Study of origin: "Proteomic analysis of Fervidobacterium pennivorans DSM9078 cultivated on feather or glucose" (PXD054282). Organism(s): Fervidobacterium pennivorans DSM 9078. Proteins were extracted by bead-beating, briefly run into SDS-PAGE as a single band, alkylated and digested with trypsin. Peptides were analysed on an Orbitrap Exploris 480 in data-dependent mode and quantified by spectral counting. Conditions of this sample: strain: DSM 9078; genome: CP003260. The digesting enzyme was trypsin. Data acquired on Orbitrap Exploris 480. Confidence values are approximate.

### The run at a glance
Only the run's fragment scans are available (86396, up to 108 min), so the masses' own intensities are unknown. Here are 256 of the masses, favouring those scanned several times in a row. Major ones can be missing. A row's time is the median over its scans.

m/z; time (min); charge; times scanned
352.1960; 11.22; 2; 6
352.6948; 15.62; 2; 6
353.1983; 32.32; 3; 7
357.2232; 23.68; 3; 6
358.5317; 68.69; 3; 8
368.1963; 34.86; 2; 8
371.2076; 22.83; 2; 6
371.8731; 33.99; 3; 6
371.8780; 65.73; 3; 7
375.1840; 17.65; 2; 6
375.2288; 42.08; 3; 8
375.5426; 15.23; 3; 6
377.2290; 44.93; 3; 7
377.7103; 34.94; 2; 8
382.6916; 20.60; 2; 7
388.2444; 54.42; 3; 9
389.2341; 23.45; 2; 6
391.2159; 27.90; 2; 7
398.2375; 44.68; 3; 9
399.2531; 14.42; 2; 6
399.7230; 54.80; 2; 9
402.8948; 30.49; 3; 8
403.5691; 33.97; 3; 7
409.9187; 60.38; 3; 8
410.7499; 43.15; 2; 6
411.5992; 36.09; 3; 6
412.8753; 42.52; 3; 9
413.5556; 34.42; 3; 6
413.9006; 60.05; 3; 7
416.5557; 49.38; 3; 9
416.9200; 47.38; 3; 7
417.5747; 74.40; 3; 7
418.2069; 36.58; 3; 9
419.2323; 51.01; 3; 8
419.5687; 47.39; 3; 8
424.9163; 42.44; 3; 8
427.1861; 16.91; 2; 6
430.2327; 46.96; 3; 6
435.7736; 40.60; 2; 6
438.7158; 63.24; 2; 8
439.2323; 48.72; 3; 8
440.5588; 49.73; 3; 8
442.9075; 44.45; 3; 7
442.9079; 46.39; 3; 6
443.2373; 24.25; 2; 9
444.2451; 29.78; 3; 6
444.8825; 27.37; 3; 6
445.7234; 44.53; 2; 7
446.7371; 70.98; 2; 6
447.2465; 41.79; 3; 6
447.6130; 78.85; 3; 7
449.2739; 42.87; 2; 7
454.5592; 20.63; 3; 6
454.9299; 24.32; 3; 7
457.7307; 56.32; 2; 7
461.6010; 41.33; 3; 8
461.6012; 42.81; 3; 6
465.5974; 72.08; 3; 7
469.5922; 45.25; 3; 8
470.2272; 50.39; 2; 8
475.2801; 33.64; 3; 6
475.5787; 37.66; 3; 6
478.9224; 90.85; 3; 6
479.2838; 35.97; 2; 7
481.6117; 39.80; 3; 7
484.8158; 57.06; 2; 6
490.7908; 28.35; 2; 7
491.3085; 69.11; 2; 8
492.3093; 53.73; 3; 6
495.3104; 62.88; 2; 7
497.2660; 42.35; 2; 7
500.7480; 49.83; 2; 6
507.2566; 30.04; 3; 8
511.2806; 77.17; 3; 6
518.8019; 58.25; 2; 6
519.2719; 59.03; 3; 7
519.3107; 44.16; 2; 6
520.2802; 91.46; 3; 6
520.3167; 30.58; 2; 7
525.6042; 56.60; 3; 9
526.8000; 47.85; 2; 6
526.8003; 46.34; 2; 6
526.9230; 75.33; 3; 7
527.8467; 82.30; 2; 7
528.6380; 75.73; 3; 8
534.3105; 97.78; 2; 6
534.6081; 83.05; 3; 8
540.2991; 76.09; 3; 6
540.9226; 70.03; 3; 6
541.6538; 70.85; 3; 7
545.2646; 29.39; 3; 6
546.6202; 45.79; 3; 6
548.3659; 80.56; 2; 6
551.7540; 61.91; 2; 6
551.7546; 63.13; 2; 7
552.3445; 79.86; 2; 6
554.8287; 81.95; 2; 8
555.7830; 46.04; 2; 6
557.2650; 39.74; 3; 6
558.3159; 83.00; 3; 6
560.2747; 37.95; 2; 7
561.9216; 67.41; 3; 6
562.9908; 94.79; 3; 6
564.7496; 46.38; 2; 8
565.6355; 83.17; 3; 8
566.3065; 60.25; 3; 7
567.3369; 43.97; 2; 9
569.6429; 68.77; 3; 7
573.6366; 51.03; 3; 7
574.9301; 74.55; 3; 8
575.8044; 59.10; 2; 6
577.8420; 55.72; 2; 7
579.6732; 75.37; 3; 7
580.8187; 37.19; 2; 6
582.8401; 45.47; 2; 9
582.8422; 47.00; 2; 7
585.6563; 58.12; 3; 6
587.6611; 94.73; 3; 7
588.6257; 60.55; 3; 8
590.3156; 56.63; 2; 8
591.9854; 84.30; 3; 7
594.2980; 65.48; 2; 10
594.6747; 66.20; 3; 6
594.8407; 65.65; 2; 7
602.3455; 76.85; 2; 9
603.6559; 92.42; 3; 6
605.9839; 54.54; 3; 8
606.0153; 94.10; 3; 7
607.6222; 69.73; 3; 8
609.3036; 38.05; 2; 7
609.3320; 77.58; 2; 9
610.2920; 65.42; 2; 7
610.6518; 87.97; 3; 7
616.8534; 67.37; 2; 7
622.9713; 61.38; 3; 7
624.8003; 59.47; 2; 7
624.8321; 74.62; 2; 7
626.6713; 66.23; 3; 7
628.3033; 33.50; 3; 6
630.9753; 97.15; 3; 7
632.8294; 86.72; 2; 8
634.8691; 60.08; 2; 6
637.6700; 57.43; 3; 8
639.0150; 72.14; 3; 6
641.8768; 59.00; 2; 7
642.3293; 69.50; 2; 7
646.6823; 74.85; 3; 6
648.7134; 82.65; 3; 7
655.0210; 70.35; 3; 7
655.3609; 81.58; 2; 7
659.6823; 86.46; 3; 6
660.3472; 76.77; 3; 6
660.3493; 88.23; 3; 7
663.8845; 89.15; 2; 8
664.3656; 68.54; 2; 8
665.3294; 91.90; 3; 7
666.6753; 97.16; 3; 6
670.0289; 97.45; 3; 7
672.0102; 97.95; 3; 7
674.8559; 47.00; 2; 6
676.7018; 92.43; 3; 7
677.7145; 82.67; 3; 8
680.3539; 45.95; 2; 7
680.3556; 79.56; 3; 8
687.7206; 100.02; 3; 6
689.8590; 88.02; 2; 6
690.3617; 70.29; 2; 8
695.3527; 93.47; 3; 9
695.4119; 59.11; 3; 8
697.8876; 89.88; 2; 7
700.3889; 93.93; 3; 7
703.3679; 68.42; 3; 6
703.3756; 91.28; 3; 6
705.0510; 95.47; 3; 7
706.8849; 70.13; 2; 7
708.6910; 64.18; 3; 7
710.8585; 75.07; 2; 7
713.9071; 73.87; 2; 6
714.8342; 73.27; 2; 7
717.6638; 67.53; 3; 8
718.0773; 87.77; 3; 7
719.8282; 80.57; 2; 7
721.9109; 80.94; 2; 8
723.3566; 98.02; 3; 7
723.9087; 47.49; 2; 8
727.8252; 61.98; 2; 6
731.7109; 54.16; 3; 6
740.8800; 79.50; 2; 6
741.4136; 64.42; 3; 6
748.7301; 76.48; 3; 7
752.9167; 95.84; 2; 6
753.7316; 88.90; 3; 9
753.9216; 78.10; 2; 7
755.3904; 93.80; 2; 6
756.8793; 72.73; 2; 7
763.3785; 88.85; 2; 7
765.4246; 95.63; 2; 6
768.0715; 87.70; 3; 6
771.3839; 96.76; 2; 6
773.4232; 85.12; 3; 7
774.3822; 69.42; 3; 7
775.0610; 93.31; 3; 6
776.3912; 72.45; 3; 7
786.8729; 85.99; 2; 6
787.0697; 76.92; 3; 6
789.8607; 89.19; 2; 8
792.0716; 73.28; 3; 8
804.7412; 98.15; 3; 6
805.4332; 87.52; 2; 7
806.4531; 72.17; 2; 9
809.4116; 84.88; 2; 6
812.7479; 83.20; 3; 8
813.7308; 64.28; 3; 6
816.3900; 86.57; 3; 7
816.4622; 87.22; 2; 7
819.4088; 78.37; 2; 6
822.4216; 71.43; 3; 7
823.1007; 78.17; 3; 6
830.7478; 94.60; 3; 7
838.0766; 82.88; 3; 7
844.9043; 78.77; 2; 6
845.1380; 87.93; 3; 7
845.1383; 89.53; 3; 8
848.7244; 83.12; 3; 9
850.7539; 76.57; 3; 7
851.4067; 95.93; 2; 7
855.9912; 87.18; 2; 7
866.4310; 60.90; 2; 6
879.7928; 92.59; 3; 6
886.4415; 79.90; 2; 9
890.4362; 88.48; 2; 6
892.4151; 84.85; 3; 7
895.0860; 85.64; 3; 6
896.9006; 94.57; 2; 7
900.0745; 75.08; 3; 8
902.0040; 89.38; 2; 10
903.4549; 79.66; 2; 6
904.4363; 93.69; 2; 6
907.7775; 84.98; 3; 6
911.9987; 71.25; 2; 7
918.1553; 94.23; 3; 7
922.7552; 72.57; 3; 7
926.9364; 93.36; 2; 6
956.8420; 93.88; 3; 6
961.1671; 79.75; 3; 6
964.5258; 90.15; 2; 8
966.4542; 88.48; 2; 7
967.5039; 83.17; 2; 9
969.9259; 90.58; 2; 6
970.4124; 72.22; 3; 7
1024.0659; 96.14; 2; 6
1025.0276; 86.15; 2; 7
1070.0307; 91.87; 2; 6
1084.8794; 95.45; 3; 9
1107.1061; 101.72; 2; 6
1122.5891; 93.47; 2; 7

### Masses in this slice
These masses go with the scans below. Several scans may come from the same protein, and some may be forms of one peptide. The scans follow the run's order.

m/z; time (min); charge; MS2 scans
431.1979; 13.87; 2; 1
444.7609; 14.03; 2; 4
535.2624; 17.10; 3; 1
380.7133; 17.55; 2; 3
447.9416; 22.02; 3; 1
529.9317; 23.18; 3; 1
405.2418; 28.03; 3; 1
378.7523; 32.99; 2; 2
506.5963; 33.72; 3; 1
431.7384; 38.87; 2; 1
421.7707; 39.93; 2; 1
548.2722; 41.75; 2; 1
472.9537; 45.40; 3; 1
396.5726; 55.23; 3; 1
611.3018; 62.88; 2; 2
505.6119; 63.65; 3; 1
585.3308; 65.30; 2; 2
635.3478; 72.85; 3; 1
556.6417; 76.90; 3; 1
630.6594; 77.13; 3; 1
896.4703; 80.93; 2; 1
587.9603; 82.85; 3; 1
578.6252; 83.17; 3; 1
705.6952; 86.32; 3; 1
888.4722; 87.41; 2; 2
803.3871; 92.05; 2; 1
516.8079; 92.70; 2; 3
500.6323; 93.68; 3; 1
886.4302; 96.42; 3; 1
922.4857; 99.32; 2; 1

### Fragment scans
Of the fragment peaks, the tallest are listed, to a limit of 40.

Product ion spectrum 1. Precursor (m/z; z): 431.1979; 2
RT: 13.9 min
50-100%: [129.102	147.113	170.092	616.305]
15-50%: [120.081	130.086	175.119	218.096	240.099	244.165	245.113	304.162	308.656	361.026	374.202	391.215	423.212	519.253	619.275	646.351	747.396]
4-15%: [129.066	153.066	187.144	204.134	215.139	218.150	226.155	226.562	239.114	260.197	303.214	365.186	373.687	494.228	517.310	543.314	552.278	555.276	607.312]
Likeliest peptide: NMPSQER (confidence 0.65)
Protein: Glycosyl transferase (Ferpe_1851, H9UEF8), if the peptide is right
Interpreted peaks: y1 at 175.119; a2 at 218.096; y2 at 304.162; y5(2+) at 308.656; y4 at 519.253; y5 at 616.305

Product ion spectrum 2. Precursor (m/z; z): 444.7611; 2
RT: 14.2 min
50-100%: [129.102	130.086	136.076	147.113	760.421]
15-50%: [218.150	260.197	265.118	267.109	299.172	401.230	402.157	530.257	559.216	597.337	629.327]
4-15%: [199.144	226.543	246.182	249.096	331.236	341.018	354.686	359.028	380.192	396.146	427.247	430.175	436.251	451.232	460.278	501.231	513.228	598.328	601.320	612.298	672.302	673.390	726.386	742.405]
Likeliest peptide: KSENAVIK (confidence 0.99)
Protein: Glycosyl transferase (Ferpe_1851, H9UEF8)
Interpreted peaks: y1-H2O at 129.102; y1-NH3 at 130.086; y1 at 147.113; y2 at 260.197; parent-NH3(2+) at 436.251; b5-NH3 at 513.228; b5 at 530.257; b6-NH3 at 612.298; b6 at 629.327; y6 at 673.390; b7 at 742.405; y7 at 760.421
Likely also present: YEHEIAK (2+, m/z 445.22): y2 at 218.150; y3 at 331.236; b3 at 430.175; y4 at 460.278; b4 at 559.216; y5 at 597.337; b5 at 672.302

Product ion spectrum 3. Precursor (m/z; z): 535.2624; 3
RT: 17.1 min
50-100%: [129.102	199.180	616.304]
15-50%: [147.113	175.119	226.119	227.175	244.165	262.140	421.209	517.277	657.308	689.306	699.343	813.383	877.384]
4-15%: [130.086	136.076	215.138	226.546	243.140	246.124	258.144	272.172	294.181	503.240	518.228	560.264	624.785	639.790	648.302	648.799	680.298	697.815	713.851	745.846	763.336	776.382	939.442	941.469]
Likeliest peptide: LLEENKNM(+15.99)PSQER (confidence 0.99)
Protein: Glycosyl transferase (Ferpe_1851, H9UEF8)
Interpreted peaks: y1 at 175.119; a2 at 199.180; b2 at 227.175; y8(2+) at 503.240; y9(2+) at 560.264; y5 at 616.304; y10(2+) at 624.785; y11-CH4SO(2+) at 657.308; y11-H2O(2+) at 680.298; y11(2+) at 689.306; y6-CH4SO at 699.343; y12-CH4SO(2+) at 713.851; y12(2+) at 745.846; y6 at 763.336; y7-CH4SO at 813.383; y7 at 877.384

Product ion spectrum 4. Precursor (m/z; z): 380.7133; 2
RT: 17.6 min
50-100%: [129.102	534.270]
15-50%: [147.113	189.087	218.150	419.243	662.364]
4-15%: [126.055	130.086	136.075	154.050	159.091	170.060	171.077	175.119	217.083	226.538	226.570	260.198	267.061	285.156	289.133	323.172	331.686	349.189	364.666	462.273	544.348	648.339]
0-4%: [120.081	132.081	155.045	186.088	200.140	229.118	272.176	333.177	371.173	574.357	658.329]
Likeliest peptide: SENAVIK (confidence 0.90)
Protein: Glycosyl transferase (Ferpe_1851, H9UEF8)
Interpreted peaks: y1-H2O at 129.102; y1-NH3 at 130.086; y1 at 147.113; a2 at 189.087; b2 at 217.083; y2 at 260.198; y5 at 544.348

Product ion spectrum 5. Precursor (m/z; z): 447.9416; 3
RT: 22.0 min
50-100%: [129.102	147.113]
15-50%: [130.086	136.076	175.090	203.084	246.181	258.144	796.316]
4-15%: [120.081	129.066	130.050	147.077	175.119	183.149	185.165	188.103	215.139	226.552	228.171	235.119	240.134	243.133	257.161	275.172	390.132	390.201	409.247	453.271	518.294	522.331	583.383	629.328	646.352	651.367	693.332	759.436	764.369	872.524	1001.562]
Likeliest peptide: KVIEIIQKDQK (confidence 0.99)
Protein: Glycosyl transferase (Ferpe_1851, H9UEF8)
Interpreted peaks: y1-H2O at 129.102; y1-NH3 at 130.086; y1 at 147.113; b2 at 228.171; y2-H2O at 257.161; y2-NH3 at 258.144; y2 at 275.172; y3 at 390.201; b4-NH3 at 453.271; y4 at 518.294; b5 at 583.383; y5-NH3 at 629.328; y5 at 646.352; y6 at 759.436; y7 at 872.524; y8 at 1001.562

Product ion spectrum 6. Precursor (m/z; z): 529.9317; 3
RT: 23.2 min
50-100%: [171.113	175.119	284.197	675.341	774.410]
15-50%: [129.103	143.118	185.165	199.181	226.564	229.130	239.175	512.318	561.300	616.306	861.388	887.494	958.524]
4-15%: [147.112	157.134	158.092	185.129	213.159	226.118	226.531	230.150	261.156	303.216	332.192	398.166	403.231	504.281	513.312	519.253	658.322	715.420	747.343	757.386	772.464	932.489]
Relative to scan 3, this peptide measures about 15.99 Da lighter. Shared peaks include that scan's y1 and y5. Shifted by that mass: that scan's y6 to 747.343, y7 to 861.388.
Likeliest peptide: LLEENKNMPSQER (confidence 0.90)
Protein: Glycosyl transferase (Ferpe_1851, H9UEF8)
Interpreted peaks: y1-NH3 at 158.092; y1 at 175.119; a2 at 199.181; y4 at 519.253; y5 at 616.306; y6 at 747.343; y7 at 861.388
Likely also present: VAIVNGTANAK (2+, m/z 529.30): y1 at 147.112; b2 at 171.113; b3 at 284.197; y3 at 332.192; y4 at 403.231; y5 at 504.281; y6 at 561.300; y7 at 675.341; y8 at 774.410; y9 at 887.494; y10 at 958.524

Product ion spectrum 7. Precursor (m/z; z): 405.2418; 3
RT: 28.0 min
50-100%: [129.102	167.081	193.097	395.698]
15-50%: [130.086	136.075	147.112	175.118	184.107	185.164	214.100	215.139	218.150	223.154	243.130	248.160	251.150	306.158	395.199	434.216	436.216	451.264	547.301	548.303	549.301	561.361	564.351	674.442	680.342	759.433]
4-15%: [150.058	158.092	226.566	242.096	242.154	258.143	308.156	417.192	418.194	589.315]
Likeliest peptide: VIEIIQKDQK (confidence 0.60)
Protein: Glycosyl transferase (Ferpe_1851, H9UEF8), if the peptide is right
Interpreted peaks: y1-H2O at 129.102; y1-NH3 at 130.086; y1 at 147.112; a2 at 185.164; y2-NH3 at 258.143; y6 at 759.433

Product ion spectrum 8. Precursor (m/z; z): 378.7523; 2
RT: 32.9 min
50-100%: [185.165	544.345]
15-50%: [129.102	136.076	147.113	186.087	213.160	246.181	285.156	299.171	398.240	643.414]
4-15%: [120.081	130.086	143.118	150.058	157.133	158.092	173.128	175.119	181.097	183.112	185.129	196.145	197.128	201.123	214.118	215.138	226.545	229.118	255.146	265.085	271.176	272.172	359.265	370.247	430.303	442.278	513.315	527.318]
Likeliest peptide: LVNALVK (confidence 0.50) or IVNALVK (confidence 0.50)
The sequence fits with Ile and with Leu.
Protein: Glycosyl transferase (Ferpe_1851, H9UEF8)
Interpreted peaks for the first candidate: y1-H2O at 129.102; y1-NH3 at 130.086; y1 at 147.113; int. AL-CO at 157.133; int. NA-CO at 158.092; int. AL at 185.129; a2 at 185.165; int. NA at 186.087; b2 at 213.160; int. VN at 214.118; y2 at 246.181; int. VNA at 285.156; int. NAL at 299.171; y3 at 359.265; a4 at 370.247; b4 at 398.240; y4 at 430.303; y5-NH3 at 527.318; y5 at 544.345; y6 at 643.414

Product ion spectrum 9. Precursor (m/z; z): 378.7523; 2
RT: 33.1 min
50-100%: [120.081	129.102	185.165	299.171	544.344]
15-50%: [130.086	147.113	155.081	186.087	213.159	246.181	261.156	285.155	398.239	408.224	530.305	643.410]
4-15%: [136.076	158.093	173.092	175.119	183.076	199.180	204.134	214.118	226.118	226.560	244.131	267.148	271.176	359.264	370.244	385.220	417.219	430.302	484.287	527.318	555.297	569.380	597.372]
Likeliest peptide: LVNALVK (confidence 0.50) or IVNALVK (confidence 0.50)
The sequence fits with Ile and with Leu.
Protein: Glycosyl transferase (Ferpe_1851, H9UEF8)
Interpreted peaks for the first candidate: y1-H2O at 129.102; y1-NH3 at 130.086; y1 at 147.113; int. NA-CO at 158.093; a2 at 185.165; int. NA at 186.087; b2 at 213.159; int. VN at 214.118; y2 at 246.181; int. VNA at 285.155; int. NAL at 299.171; y3 at 359.264; a4 at 370.244; b4 at 398.239; y4 at 430.302; y5-NH3 at 527.318; y5 at 544.344; y6 at 643.410

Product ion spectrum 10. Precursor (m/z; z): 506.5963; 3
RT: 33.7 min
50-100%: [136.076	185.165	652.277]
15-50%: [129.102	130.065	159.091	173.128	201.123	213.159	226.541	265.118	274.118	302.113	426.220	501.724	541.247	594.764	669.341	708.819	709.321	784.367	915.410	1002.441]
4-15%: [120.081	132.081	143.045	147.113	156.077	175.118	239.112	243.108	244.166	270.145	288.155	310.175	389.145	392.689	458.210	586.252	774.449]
Likeliest peptide: YENIVHNQPIYK (confidence 0.60)
Protein: Glycosyl transferase (Ferpe_1851, H9UEF8), if the peptide is right
Interpreted peaks: y1-H2O at 129.102; Y immonium at 136.076; y1 at 147.113; a2 at 265.118; y2 at 310.175; b3-H2O at 389.145; y11-NH3(2+) at 669.341
Likely also present: VLDWSMDKDHNR (3+, m/z 505.90): y1 at 175.118; b2 at 213.159; y3 at 426.220; y4 at 541.247; y6 at 784.367; y7 at 915.410; y8 at 1002.441

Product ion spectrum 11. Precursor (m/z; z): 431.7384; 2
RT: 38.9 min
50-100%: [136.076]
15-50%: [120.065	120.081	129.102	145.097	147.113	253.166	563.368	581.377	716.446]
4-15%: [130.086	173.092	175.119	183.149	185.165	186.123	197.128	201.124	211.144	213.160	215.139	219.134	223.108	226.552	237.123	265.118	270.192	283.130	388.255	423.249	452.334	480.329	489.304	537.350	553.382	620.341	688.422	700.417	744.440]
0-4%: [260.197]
Likeliest peptide: ELMTGALK (confidence 0.90)
Protein: Glycosyl transferase (Ferpe_1851, H9UEF8)
Interpreted peaks: y1-H2O at 129.102; y1-NH3 at 130.086; y1 at 147.113; a2 at 215.139; y2 at 260.197; y4 at 388.255; y5 at 489.304; y6 at 620.341

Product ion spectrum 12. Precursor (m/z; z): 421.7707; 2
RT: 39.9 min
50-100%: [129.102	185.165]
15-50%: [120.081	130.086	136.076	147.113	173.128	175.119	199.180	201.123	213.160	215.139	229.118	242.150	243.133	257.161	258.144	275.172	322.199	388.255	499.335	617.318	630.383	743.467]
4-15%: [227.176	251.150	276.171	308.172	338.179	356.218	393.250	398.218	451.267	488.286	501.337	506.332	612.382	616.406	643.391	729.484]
Likeliest peptide: VIEIIQK (confidence 0.99)
Protein: Glycosyl transferase (Ferpe_1851, H9UEF8)
Interpreted peaks: y1-H2O at 129.102; y1-NH3 at 130.086; y1 at 147.113; a2 at 185.165; int. II-CO at 199.180; b2 at 213.160; int. IE-CO at 215.139; int. II at 227.176; int. IQ at 242.150; int. IE at 243.133; y2-H2O at 257.161; y2-NH3 at 258.144; y2 at 275.172; int. IEI at 356.218; y3 at 388.255; y4 at 501.337; y5 at 630.383; y6 at 743.467

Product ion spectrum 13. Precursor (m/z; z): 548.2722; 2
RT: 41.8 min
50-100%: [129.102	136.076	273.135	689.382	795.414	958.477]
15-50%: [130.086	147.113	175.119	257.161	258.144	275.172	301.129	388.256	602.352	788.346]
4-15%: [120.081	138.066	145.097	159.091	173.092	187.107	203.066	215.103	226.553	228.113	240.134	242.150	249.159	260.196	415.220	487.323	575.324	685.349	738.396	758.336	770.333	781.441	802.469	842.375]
Likeliest peptide: HYGYIWTR (confidence 0.99)
Protein: Glycosyl transferase (Ferpe_1851, H9UEF8)
Interpreted peaks: Y immonium at 136.076; W immonium at 159.091; y1 at 175.119; a2 at 273.135; b2 at 301.129; y4 at 575.324; y5 at 738.396; y6 at 795.414; y7 at 958.477

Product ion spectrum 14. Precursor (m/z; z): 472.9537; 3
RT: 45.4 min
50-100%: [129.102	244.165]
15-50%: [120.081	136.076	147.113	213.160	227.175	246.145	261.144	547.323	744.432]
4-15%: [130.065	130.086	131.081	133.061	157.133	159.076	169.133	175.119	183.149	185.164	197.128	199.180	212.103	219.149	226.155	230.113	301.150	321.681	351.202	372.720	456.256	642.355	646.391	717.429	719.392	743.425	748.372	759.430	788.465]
Likeliest peptide: FVKPILDDLKTK (confidence 0.60)
Protein: Glycosyl transferase (Ferpe_1851, H9UEF8), if the peptide is right
Interpreted peaks: F immonium at 120.081; y1-H2O at 129.102; y1-NH3 at 130.086; y1 at 147.113; a2 at 219.149; y6-H2O(2+) at 351.202; b8-NH3(2+) at 456.256; y6 at 719.392
Likely also present: ASAAVPVFGK (2+, m/z 473.77): b2 at 159.076; b3 at 230.113; b4 at 301.150; y5 at 547.323; y6 at 646.391; y7 at 717.429; y8 at 788.465

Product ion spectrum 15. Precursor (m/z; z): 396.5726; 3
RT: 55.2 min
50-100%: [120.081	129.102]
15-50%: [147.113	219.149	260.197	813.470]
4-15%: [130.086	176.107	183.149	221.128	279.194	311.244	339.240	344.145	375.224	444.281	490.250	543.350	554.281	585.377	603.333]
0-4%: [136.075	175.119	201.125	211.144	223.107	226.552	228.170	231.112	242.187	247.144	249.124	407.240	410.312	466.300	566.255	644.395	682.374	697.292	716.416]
Likeliest peptide: FVKPILDDLK (confidence 0.99)
Protein: Glycosyl transferase (Ferpe_1851, H9UEF8)
Interpreted peaks: F immonium at 120.081; y1-H2O at 129.102; y1-NH3 at 130.086; y1 at 147.113; int. PI-CO at 183.149; int. PI at 211.144; a2 at 219.149; int. VK at 228.170; y2-H2O at 242.187; b2 at 247.144; y2 at 260.197; int. KPI at 339.240; int. LDD at 344.145; y3 at 375.224; y4 at 490.250; int. PILDD at 554.281; b5 at 585.377; y5 at 603.333; y6 at 716.416; y7 at 813.470

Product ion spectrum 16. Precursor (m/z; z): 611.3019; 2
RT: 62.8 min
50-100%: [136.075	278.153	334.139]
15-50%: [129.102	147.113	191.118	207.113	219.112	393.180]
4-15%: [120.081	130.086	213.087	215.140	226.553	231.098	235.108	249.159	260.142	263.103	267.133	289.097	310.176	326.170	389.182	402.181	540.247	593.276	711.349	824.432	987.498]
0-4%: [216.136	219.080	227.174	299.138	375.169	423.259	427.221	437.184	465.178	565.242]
Likeliest peptide: AYYLC(+57.02)QLYK (confidence 0.99)
Protein: Glycosyl transferase (Ferpe_1851, H9UEF8)
Interpreted peaks: y1-H2O at 129.102; y1-NH3 at 130.086; Y immonium at 136.075; y1 at 147.113; a2 at 207.113; b2 at 235.108; y2 at 310.176; int. LC(+57.02)Q at 402.181; y3 at 423.259; int. YLC(+57.02) at 437.184; int. YLC(+57.02)Q at 565.242; y5 at 711.349; y6 at 824.432; y7 at 987.498

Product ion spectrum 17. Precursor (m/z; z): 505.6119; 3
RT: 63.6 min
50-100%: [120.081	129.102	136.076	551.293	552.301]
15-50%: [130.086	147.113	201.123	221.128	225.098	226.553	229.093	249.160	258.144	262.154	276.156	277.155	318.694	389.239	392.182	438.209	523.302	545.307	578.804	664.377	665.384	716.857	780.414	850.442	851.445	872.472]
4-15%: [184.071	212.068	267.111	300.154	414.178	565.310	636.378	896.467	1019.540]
Likeliest peptide: GVSHGLIADIYLEK (confidence 0.99)
Protein: Glycosyl transferase (Ferpe_1851, H9UEF8)
Interpreted peaks: a2 at 129.102; y1-NH3 at 130.086; Y immonium at 136.076; y1 at 147.113; int. SH at 225.098; int. IY-CO at 249.160; y2-H2O at 258.144; y2 at 276.156; int. IY at 277.155; int. IAD at 300.154; y3 at 389.239; int. DIY at 392.182; b5 at 438.209; a6 at 523.302; b6 at 551.293; y4 at 552.301; a7 at 636.378; b7 at 664.377; y5 at 665.384; y6 at 780.414; b9 at 850.442; y7 at 851.445

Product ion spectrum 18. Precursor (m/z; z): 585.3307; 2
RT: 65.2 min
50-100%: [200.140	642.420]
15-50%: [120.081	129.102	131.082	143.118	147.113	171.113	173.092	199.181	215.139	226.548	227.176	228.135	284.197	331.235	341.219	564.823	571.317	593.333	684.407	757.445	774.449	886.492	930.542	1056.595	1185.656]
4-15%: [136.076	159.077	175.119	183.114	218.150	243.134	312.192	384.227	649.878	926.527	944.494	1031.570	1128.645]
Likeliest peptide: TAAEILPELGR (confidence 0.80)
Protein: Glycosyl transferase (Ferpe_1851, H9UEF8), if the peptide is right
Interpreted peaks: b2 at 173.092; y1 at 175.119; y5 at 571.317; y6 at 684.407; y8 at 926.527
Likely also present: LGLEDPTIIAK (2+, m/z 585.34): y1 at 147.113; b2 at 171.113; y2 at 218.150; b3 at 284.197; y3 at 331.235; y6 at 642.420; y7 at 757.445; y8 at 886.492; y10 at 1056.595

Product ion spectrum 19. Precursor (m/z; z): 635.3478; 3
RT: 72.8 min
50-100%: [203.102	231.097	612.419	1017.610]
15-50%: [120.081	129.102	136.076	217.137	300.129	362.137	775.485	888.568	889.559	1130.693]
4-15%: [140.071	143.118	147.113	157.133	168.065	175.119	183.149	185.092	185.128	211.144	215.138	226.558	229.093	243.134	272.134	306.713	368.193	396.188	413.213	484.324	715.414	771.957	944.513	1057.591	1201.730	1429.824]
Likeliest peptide: TEMIGGNAIELYPIVRK (confidence 0.99)
Protein: Glycosyl transferase (Ferpe_1851, H9UEF8)
Interpreted peaks: y1-H2O at 129.102; Y immonium at 136.076; y1 at 147.113; int. AI-CO at 157.133; int. PI-CO at 183.149; int. AI at 185.128; a2 at 203.102; int. PI at 211.144; int. IE-CO at 215.138; int. GGN at 229.093; b2 at 231.097; int. IE at 243.134; int. GGNA at 300.129; y5(2+) at 306.713; b3 at 362.137; y5 at 612.419; y13(2+) at 715.414; y14(2+) at 771.957; y6 at 775.485; y7 at 888.568; y8 at 1017.610; y9 at 1130.693; y10 at 1201.730; y13 at 1429.824

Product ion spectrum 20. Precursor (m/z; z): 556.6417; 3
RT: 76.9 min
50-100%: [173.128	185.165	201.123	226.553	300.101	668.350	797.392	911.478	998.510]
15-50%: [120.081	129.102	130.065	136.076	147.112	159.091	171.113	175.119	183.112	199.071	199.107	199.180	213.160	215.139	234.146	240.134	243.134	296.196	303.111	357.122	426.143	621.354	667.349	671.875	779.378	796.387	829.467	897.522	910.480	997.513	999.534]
Likeliest peptide: LDPTIEGIFHELKR (confidence 0.90)
Protein: Glycosyl transferase (Ferpe_1851, H9UEF8)
Interpreted peaks: F immonium at 120.081; y1 at 175.119; a2 at 201.123; y10(2+) at 621.354; y11(2+) at 671.875; y6 at 829.467

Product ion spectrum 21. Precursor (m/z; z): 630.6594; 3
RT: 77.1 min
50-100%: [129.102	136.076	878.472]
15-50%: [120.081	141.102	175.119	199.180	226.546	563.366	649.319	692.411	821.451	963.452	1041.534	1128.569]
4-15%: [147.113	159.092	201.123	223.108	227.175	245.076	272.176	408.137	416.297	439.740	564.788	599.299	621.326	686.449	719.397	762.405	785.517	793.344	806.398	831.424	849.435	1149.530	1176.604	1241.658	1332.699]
Likeliest peptide: KYDEIISYGEEFLKR (confidence 0.99)
Protein: Glycosyl transferase (Ferpe_1851, H9UEF8)
Interpreted peaks: F immonium at 120.081; Y immonium at 136.076; y1 at 175.119; int. II-CO at 199.180; int. IS at 201.123; int. II at 227.175; int. DE at 245.076; int. YDE at 408.137; y3 at 416.297; y7(2+) at 439.740; y4 at 563.366; y9(2+) at 564.788; y10(2+) at 621.326; b5 at 649.319; y5 at 692.411; b6 at 762.405; y6 at 821.451; b7-H2O at 831.424; b7 at 849.435; y7 at 878.472; y8 at 1041.534; y9 at 1128.569; y10 at 1241.658

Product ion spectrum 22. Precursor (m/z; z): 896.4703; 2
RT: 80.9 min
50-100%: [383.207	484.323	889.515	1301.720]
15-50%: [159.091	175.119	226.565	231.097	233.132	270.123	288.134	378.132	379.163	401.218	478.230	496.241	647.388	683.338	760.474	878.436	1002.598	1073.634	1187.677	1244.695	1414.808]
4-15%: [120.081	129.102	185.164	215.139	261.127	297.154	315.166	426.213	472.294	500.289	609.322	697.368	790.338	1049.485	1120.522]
Likeliest peptide: TEM(+15.99)IGGNAIELYPIVR (confidence 0.99)
Protein: Glycosyl transferase (Ferpe_1851, H9UEF8)
Interpreted peaks: y1 at 175.119; b2 at 231.097; int. M(+15.99)I-CO at 233.132; int. M(+15.99)I at 261.127; b3 at 378.132; y4 at 484.323; y5 at 647.388; y6 at 760.474; b8 at 790.338; y7 at 889.515; y8 at 1002.598; y9 at 1073.634; y10 at 1187.677; y11 at 1244.695; y12 at 1301.720; y13 at 1414.808

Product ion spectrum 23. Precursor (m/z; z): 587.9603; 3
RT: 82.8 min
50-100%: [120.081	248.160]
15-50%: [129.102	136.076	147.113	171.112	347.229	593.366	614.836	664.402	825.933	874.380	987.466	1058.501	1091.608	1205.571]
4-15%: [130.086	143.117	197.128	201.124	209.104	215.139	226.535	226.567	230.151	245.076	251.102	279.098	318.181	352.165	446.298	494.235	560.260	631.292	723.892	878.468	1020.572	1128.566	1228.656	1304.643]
Likeliest peptide: YDEIISYGEEFLKR (confidence 0.60)
Protein: Glycosyl transferase (Ferpe_1851, H9UEF8), if the peptide is right
Interpreted peaks: F immonium at 120.081; Y immonium at 136.076; a2 at 251.102; b2 at 279.098; y7 at 878.468; y9 at 1128.566
Likely also present: IGFFAHADQIAFVVTK (3+, m/z 588.65): y1 at 147.113; b2 at 171.112; y2 at 248.160; b3 at 318.181; y3 at 347.229; y4 at 446.298; y5 at 593.366; y6 at 664.402; b9 at 987.466; y9 at 1020.572; y10 at 1091.608

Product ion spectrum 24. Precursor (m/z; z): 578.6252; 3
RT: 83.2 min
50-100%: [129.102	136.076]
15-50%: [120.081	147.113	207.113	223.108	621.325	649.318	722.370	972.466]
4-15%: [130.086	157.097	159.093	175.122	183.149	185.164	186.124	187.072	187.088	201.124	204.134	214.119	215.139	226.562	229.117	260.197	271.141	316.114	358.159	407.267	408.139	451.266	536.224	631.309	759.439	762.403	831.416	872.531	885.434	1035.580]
Relative to scan 21, the neutral mass is about 156.10 Da lighter. Shared peaks include scan 21's b5 and b6. Shifted by that mass: that scan's y3 to 260.197 (y2 here), y4 to 407.267 (y3 here), y7 to 722.370 (y6 here), y8 to 885.434 (y7 here), y9 to 972.466 (y8 here).
Likeliest peptide: KYDEIISYGEEFLK (confidence 0.99)
Protein: Glycosyl transferase (Ferpe_1851, H9UEF8)
Interpreted peaks: F immonium at 120.081; y1-H2O at 129.102; y1-NH3 at 130.086; Y immonium at 136.076; y1 at 147.113; int. GE at 187.072; int. IS at 201.124; y3(2+) at 204.134; y2 at 260.197; int. GEE at 316.114; int. DEI at 358.159; y3 at 407.267; int. YDE at 408.139; a5 at 621.325; b5-H2O at 631.309; b5 at 649.318; y6 at 722.370; b6 at 762.403; b7-H2O at 831.416; y7 at 885.434; y8 at 972.466

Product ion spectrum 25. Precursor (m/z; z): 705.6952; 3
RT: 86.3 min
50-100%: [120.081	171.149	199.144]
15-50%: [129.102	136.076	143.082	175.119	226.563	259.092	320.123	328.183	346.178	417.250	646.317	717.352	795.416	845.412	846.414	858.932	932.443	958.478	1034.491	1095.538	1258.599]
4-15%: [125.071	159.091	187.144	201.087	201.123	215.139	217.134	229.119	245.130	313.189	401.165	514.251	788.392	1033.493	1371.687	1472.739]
Compared with scan 13, the neutral mass is about 1019.53 Da heavier. The peaks in common include scan 13's y1, y6 and y7.
Likeliest peptide: VVEAPFTIYHYGYIWTR (confidence 0.99)
Protein: Glycosyl transferase (Ferpe_1851, H9UEF8)
Interpreted peaks: F immonium at 120.081; Y immonium at 136.076; W immonium at 159.091; a2 at 171.149; y1 at 175.119; int. TI-CO at 187.144; b2 at 199.144; int. EA at 201.087; int. VE-CO at 201.123; int. TI at 215.139; int. PF-CO at 217.134; int. VE at 229.119; int. PF at 245.130; int. PFT at 346.178; y6 at 795.416; y13(2+) at 858.932; y7 at 958.478; y8 at 1095.538; y9 at 1258.599; y10 at 1371.687; y11 at 1472.739

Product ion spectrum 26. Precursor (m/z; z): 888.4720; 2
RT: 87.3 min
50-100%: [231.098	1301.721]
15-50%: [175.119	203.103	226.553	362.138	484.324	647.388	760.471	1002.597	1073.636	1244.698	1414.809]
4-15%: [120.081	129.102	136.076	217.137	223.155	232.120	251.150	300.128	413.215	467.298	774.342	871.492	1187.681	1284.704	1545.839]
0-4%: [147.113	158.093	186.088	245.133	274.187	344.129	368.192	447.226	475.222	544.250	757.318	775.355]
Against scan 22, the neutral mass is about 16.00 Da lighter. The peaks in common include that scan's y5, y6, y8, y9, y10, y11, y12 and y13. Moved by the same mass: scan 22's b3 to 362.138, b8 to 774.342.
Likeliest peptide: TEMIGGNAIELYPIVR (confidence 0.99)
Protein: Glycosyl transferase (Ferpe_1851, H9UEF8)
Interpreted peaks: Y immonium at 136.076; y1-NH3 at 158.093; y1 at 175.119; int. NA at 186.088; a2 at 203.103; int. MI-CO at 217.137; b2 at 231.098; int. MI at 245.133; y2 at 274.187; int. GGNA at 300.128; b3-H2O at 344.129; b3 at 362.138; a4 at 447.226; y4-NH3 at 467.298; b4 at 475.222; y4 at 484.324; y5 at 647.388; b8-NH3 at 757.318; y6 at 760.471; b8 at 774.342; y8 at 1002.597; y9 at 1073.636; y10 at 1187.681; y11 at 1244.698; y12-NH3 at 1284.704; y12 at 1301.721; y13 at 1414.809; y14 at 1545.839

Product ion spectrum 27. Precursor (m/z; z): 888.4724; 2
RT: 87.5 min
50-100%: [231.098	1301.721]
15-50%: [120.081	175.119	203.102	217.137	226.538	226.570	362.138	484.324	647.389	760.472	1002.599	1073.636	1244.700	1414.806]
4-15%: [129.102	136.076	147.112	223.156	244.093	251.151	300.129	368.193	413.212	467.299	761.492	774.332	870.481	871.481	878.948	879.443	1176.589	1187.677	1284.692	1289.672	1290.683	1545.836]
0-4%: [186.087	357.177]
The same precursor as scan 26 and at about the same time. Shared peaks include scan 26's y6, y8, y9, y10, y11, y12, y13 and y14.
Likeliest peptide: TEMIGGNAIELYPIVR (confidence 0.99)
Protein: Glycosyl transferase (Ferpe_1851, H9UEF8)
Interpreted peaks: Y immonium at 136.076; y1 at 175.119; int. NA at 186.087; a2 at 203.102; b2 at 231.098; int. GGNA at 300.129; b3 at 362.138; y4-NH3 at 467.299; y4 at 484.324; y5 at 647.389; y6 at 760.472; y8 at 1002.599; y9 at 1073.636; y10 at 1187.677; y11 at 1244.700; y12-NH3 at 1284.692; y12 at 1301.721; y13 at 1414.806; y14 at 1545.836

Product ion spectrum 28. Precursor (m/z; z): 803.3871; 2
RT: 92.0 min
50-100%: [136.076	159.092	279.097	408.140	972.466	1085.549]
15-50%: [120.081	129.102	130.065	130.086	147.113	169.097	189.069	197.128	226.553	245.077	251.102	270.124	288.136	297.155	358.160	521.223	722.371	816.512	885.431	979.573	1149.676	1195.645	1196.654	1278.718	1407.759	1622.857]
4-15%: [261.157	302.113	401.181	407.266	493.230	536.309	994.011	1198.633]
Compared with scan 24, this peptide measures about 128.09 Da lighter. Shared peaks include that scan's y1, y3, y6, y7 and y8. Moved by the same mass: that scan's b5 to 521.223 (b4 here).
Likeliest peptide: YDEIISYGEEFLK (confidence 0.99)
Protein: Glycosyl transferase (Ferpe_1851, H9UEF8)
Interpreted peaks: F immonium at 120.081; y1-H2O at 129.102; y1-NH3 at 130.086; Y immonium at 136.076; y1 at 147.113; int. DE at 245.077; a2 at 251.102; b2 at 279.097; int. DEI at 358.160; y3 at 407.266; b3 at 408.140; a4 at 493.230; b4 at 521.223; y4 at 536.309; y6 at 722.371; y7 at 885.431; y8 at 972.466; y9 at 1085.549; y10 at 1198.633
Likely also present: WTVDWVSQEEGLYFVRPAVK (3+, m/z 803.75): b2 at 288.136; y7 at 816.512; y8 at 979.573; y10 at 1149.676; y11 at 1278.718; y12 at 1407.759; y14 at 1622.857

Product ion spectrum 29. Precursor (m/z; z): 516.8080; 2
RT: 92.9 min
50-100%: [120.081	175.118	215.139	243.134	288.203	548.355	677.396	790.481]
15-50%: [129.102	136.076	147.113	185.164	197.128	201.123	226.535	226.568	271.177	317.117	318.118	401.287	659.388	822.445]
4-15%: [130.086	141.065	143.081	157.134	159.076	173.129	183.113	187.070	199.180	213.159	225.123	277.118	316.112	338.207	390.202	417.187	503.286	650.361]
Likeliest peptide: ELLEFLIR (confidence 0.50) or ELLEFLLR (confidence 0.50)
The sequence fits with Ile and with Leu.
Protein: Glycosyl transferase (Ferpe_1851, H9UEF8)
Interpreted peaks for the first candidate: F immonium at 120.081; y1 at 175.118; a2 at 215.139; b2-H2O at 225.123; b2 at 243.134; y2-NH3 at 271.177; int. EF at 277.118; y2 at 288.203; b3-H2O at 338.207; int. LEF at 390.202; y3 at 401.287; int. LLEF at 503.286; y4 at 548.355; y5-H2O at 659.388; y5 at 677.396; y6 at 790.481

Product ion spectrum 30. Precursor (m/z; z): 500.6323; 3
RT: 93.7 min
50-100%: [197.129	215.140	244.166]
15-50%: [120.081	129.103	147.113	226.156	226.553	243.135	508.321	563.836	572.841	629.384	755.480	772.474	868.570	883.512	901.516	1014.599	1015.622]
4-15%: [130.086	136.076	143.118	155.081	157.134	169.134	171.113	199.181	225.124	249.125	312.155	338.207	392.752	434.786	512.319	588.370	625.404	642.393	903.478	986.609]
Likeliest peptide: ELLEFLIRIEPK (confidence 0.50) or ELLEFLLRIEPK (confidence 0.50)
The sequence fits with Ile and with Leu.
Protein: Glycosyl transferase (Ferpe_1851, H9UEF8)
Interpreted peaks for the first candidate: F immonium at 120.081; y1-H2O at 129.103; y1-NH3 at 130.086; y1 at 147.113; a2 at 215.140; b2-H2O at 225.124; y2-H2O at 226.156; b2 at 243.135; y2 at 244.166; b3-H2O at 338.207; y7(2+) at 434.786; y8(2+) at 508.321; int. IRIE at 512.319; y9-H2O(2+) at 563.836; y9(2+) at 572.841; y10(2+) at 629.384; y5 at 642.393; y6 at 755.480; y7 at 868.570; a8 at 986.609; b8 at 1014.599; y8 at 1015.622

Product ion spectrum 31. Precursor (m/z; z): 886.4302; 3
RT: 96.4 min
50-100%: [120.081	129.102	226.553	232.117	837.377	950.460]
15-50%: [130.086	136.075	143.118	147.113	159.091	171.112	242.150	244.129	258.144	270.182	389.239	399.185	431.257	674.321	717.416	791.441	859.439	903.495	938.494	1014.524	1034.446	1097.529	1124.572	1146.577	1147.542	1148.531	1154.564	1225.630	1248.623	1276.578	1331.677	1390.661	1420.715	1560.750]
Likeliest peptide: KDGLMEYIFGLDEDQWAEKIEK (confidence 0.99)
Protein: Glycosyl transferase (Ferpe_1851, H9UEF8)
Interpreted peaks: F immonium at 120.081; y1-H2O at 129.102; y1-NH3 at 130.086; Y immonium at 136.075; int. GL-CO at 143.118; y1 at 147.113; W immonium at 159.091; int. GL at 171.112; b2 at 244.129; y2-H2O at 258.144; y3 at 389.239; b6 at 674.321; y6 at 717.416; b7 at 837.377; y7 at 903.495; b8 at 950.460; y8-NH3 at 1014.524; b9 at 1097.529; y9 at 1146.577; b10 at 1154.564; y11 at 1390.661; y13 at 1560.750

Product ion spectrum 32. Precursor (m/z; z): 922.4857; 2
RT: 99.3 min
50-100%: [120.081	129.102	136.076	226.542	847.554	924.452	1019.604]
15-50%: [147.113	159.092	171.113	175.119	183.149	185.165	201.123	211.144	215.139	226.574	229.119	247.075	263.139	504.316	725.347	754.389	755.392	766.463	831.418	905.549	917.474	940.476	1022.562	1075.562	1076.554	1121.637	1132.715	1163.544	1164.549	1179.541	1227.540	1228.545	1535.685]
Likeliest peptide: IGIQFNYDLFEPFLK (confidence 0.20) or IGLQFNYDLFEPFLK (confidence 0.20)
The sequence fits with Ile and with Leu.
Protein: Glycosyl transferase (Ferpe_1851, H9UEF8), if the peptide is right
Interpreted peaks for the first candidate: F immonium at 120.081; y1-H2O at 129.102; Y immonium at 136.076; y1 at 147.113; b2 at 171.113; y4 at 504.316

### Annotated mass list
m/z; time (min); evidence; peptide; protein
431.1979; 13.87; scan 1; NMPSQER (uncertain); Glycosyl transferase (H9UEF8), if the peptide is right
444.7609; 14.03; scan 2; KSENAVIK; Glycosyl transferase (H9UEF8)
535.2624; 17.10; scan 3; LLEENKNM(+15.99)PSQER; Glycosyl transferase (H9UEF8)
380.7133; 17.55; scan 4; SENAVIK; Glycosyl transferase (H9UEF8)
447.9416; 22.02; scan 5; KVIEIIQKDQK; Glycosyl transferase (H9UEF8)
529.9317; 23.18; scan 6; LLEENKNMPSQER; Glycosyl transferase (H9UEF8)
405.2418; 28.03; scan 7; VIEIIQKDQK (uncertain); Glycosyl transferase (H9UEF8), if the peptide is right
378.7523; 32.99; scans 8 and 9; LVNALVK (I or L uncertain); Glycosyl transferase (H9UEF8)
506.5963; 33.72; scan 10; YENIVHNQPIYK (uncertain); Glycosyl transferase (H9UEF8), if the peptide is right
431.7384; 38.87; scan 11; ELMTGALK; Glycosyl transferase (H9UEF8)
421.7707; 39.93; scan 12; VIEIIQK; Glycosyl transferase (H9UEF8)
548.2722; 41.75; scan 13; HYGYIWTR; Glycosyl transferase (H9UEF8)
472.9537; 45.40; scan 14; FVKPILDDLKTK (uncertain); Glycosyl transferase (H9UEF8), if the peptide is right
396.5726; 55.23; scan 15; FVKPILDDLK; Glycosyl transferase (H9UEF8)
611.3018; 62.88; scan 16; AYYLC(+57.02)QLYK; Glycosyl transferase (H9UEF8)
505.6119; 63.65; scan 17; GVSHGLIADIYLEK; Glycosyl transferase (H9UEF8)
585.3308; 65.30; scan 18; TAAEILPELGR (uncertain); Glycosyl transferase (H9UEF8), if the peptide is right
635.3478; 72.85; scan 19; TEMIGGNAIELYPIVRK; Glycosyl transferase (H9UEF8)
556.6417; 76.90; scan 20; LDPTIEGIFHELKR; Glycosyl transferase (H9UEF8)
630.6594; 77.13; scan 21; KYDEIISYGEEFLKR; Glycosyl transferase (H9UEF8)
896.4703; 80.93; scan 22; TEM(+15.99)IGGNAIELYPIVR; Glycosyl transferase (H9UEF8)
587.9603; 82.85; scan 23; YDEIISYGEEFLKR (uncertain); Glycosyl transferase (H9UEF8), if the peptide is right
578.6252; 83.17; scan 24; KYDEIISYGEEFLK; Glycosyl transferase (H9UEF8)
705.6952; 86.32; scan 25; VVEAPFTIYHYGYIWTR; Glycosyl transferase (H9UEF8)
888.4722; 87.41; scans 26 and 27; TEMIGGNAIELYPIVR; Glycosyl transferase (H9UEF8)
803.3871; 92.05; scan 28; YDEIISYGEEFLK; Glycosyl transferase (H9UEF8)
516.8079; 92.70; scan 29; ELLEFLIR (I or L uncertain); Glycosyl transferase (H9UEF8)
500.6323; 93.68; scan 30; ELLEFLIRIEPK (I or L uncertain); Glycosyl transferase (H9UEF8)
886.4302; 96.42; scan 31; KDGLMEYIFGLDEDQWAEKIEK; Glycosyl transferase (H9UEF8)
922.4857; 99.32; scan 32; IGIQFNYDLFEPFLK (only a guess); Glycosyl transferase (H9UEF8), if the peptide is right

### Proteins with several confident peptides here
- Scans 2, 3, 4, 5, 6, 8, 9, 11, 12, 13, 15, 16, 17, 19, 20, 21, 22, 24, 25, 26, 27, 28, 29, 30 and 31: 21 peptides of Glycosyl transferase (Ferpe_1851, H9UEF8). These scans cover residues 158-174, 191-239, 266-277, 294-308, 370-376, 448-469, 498-519, 542-551, 554-567 and 574-581 of its 878 residues. Scans 1, 7, 10, 14, 18, 23 and 32 may belong here too.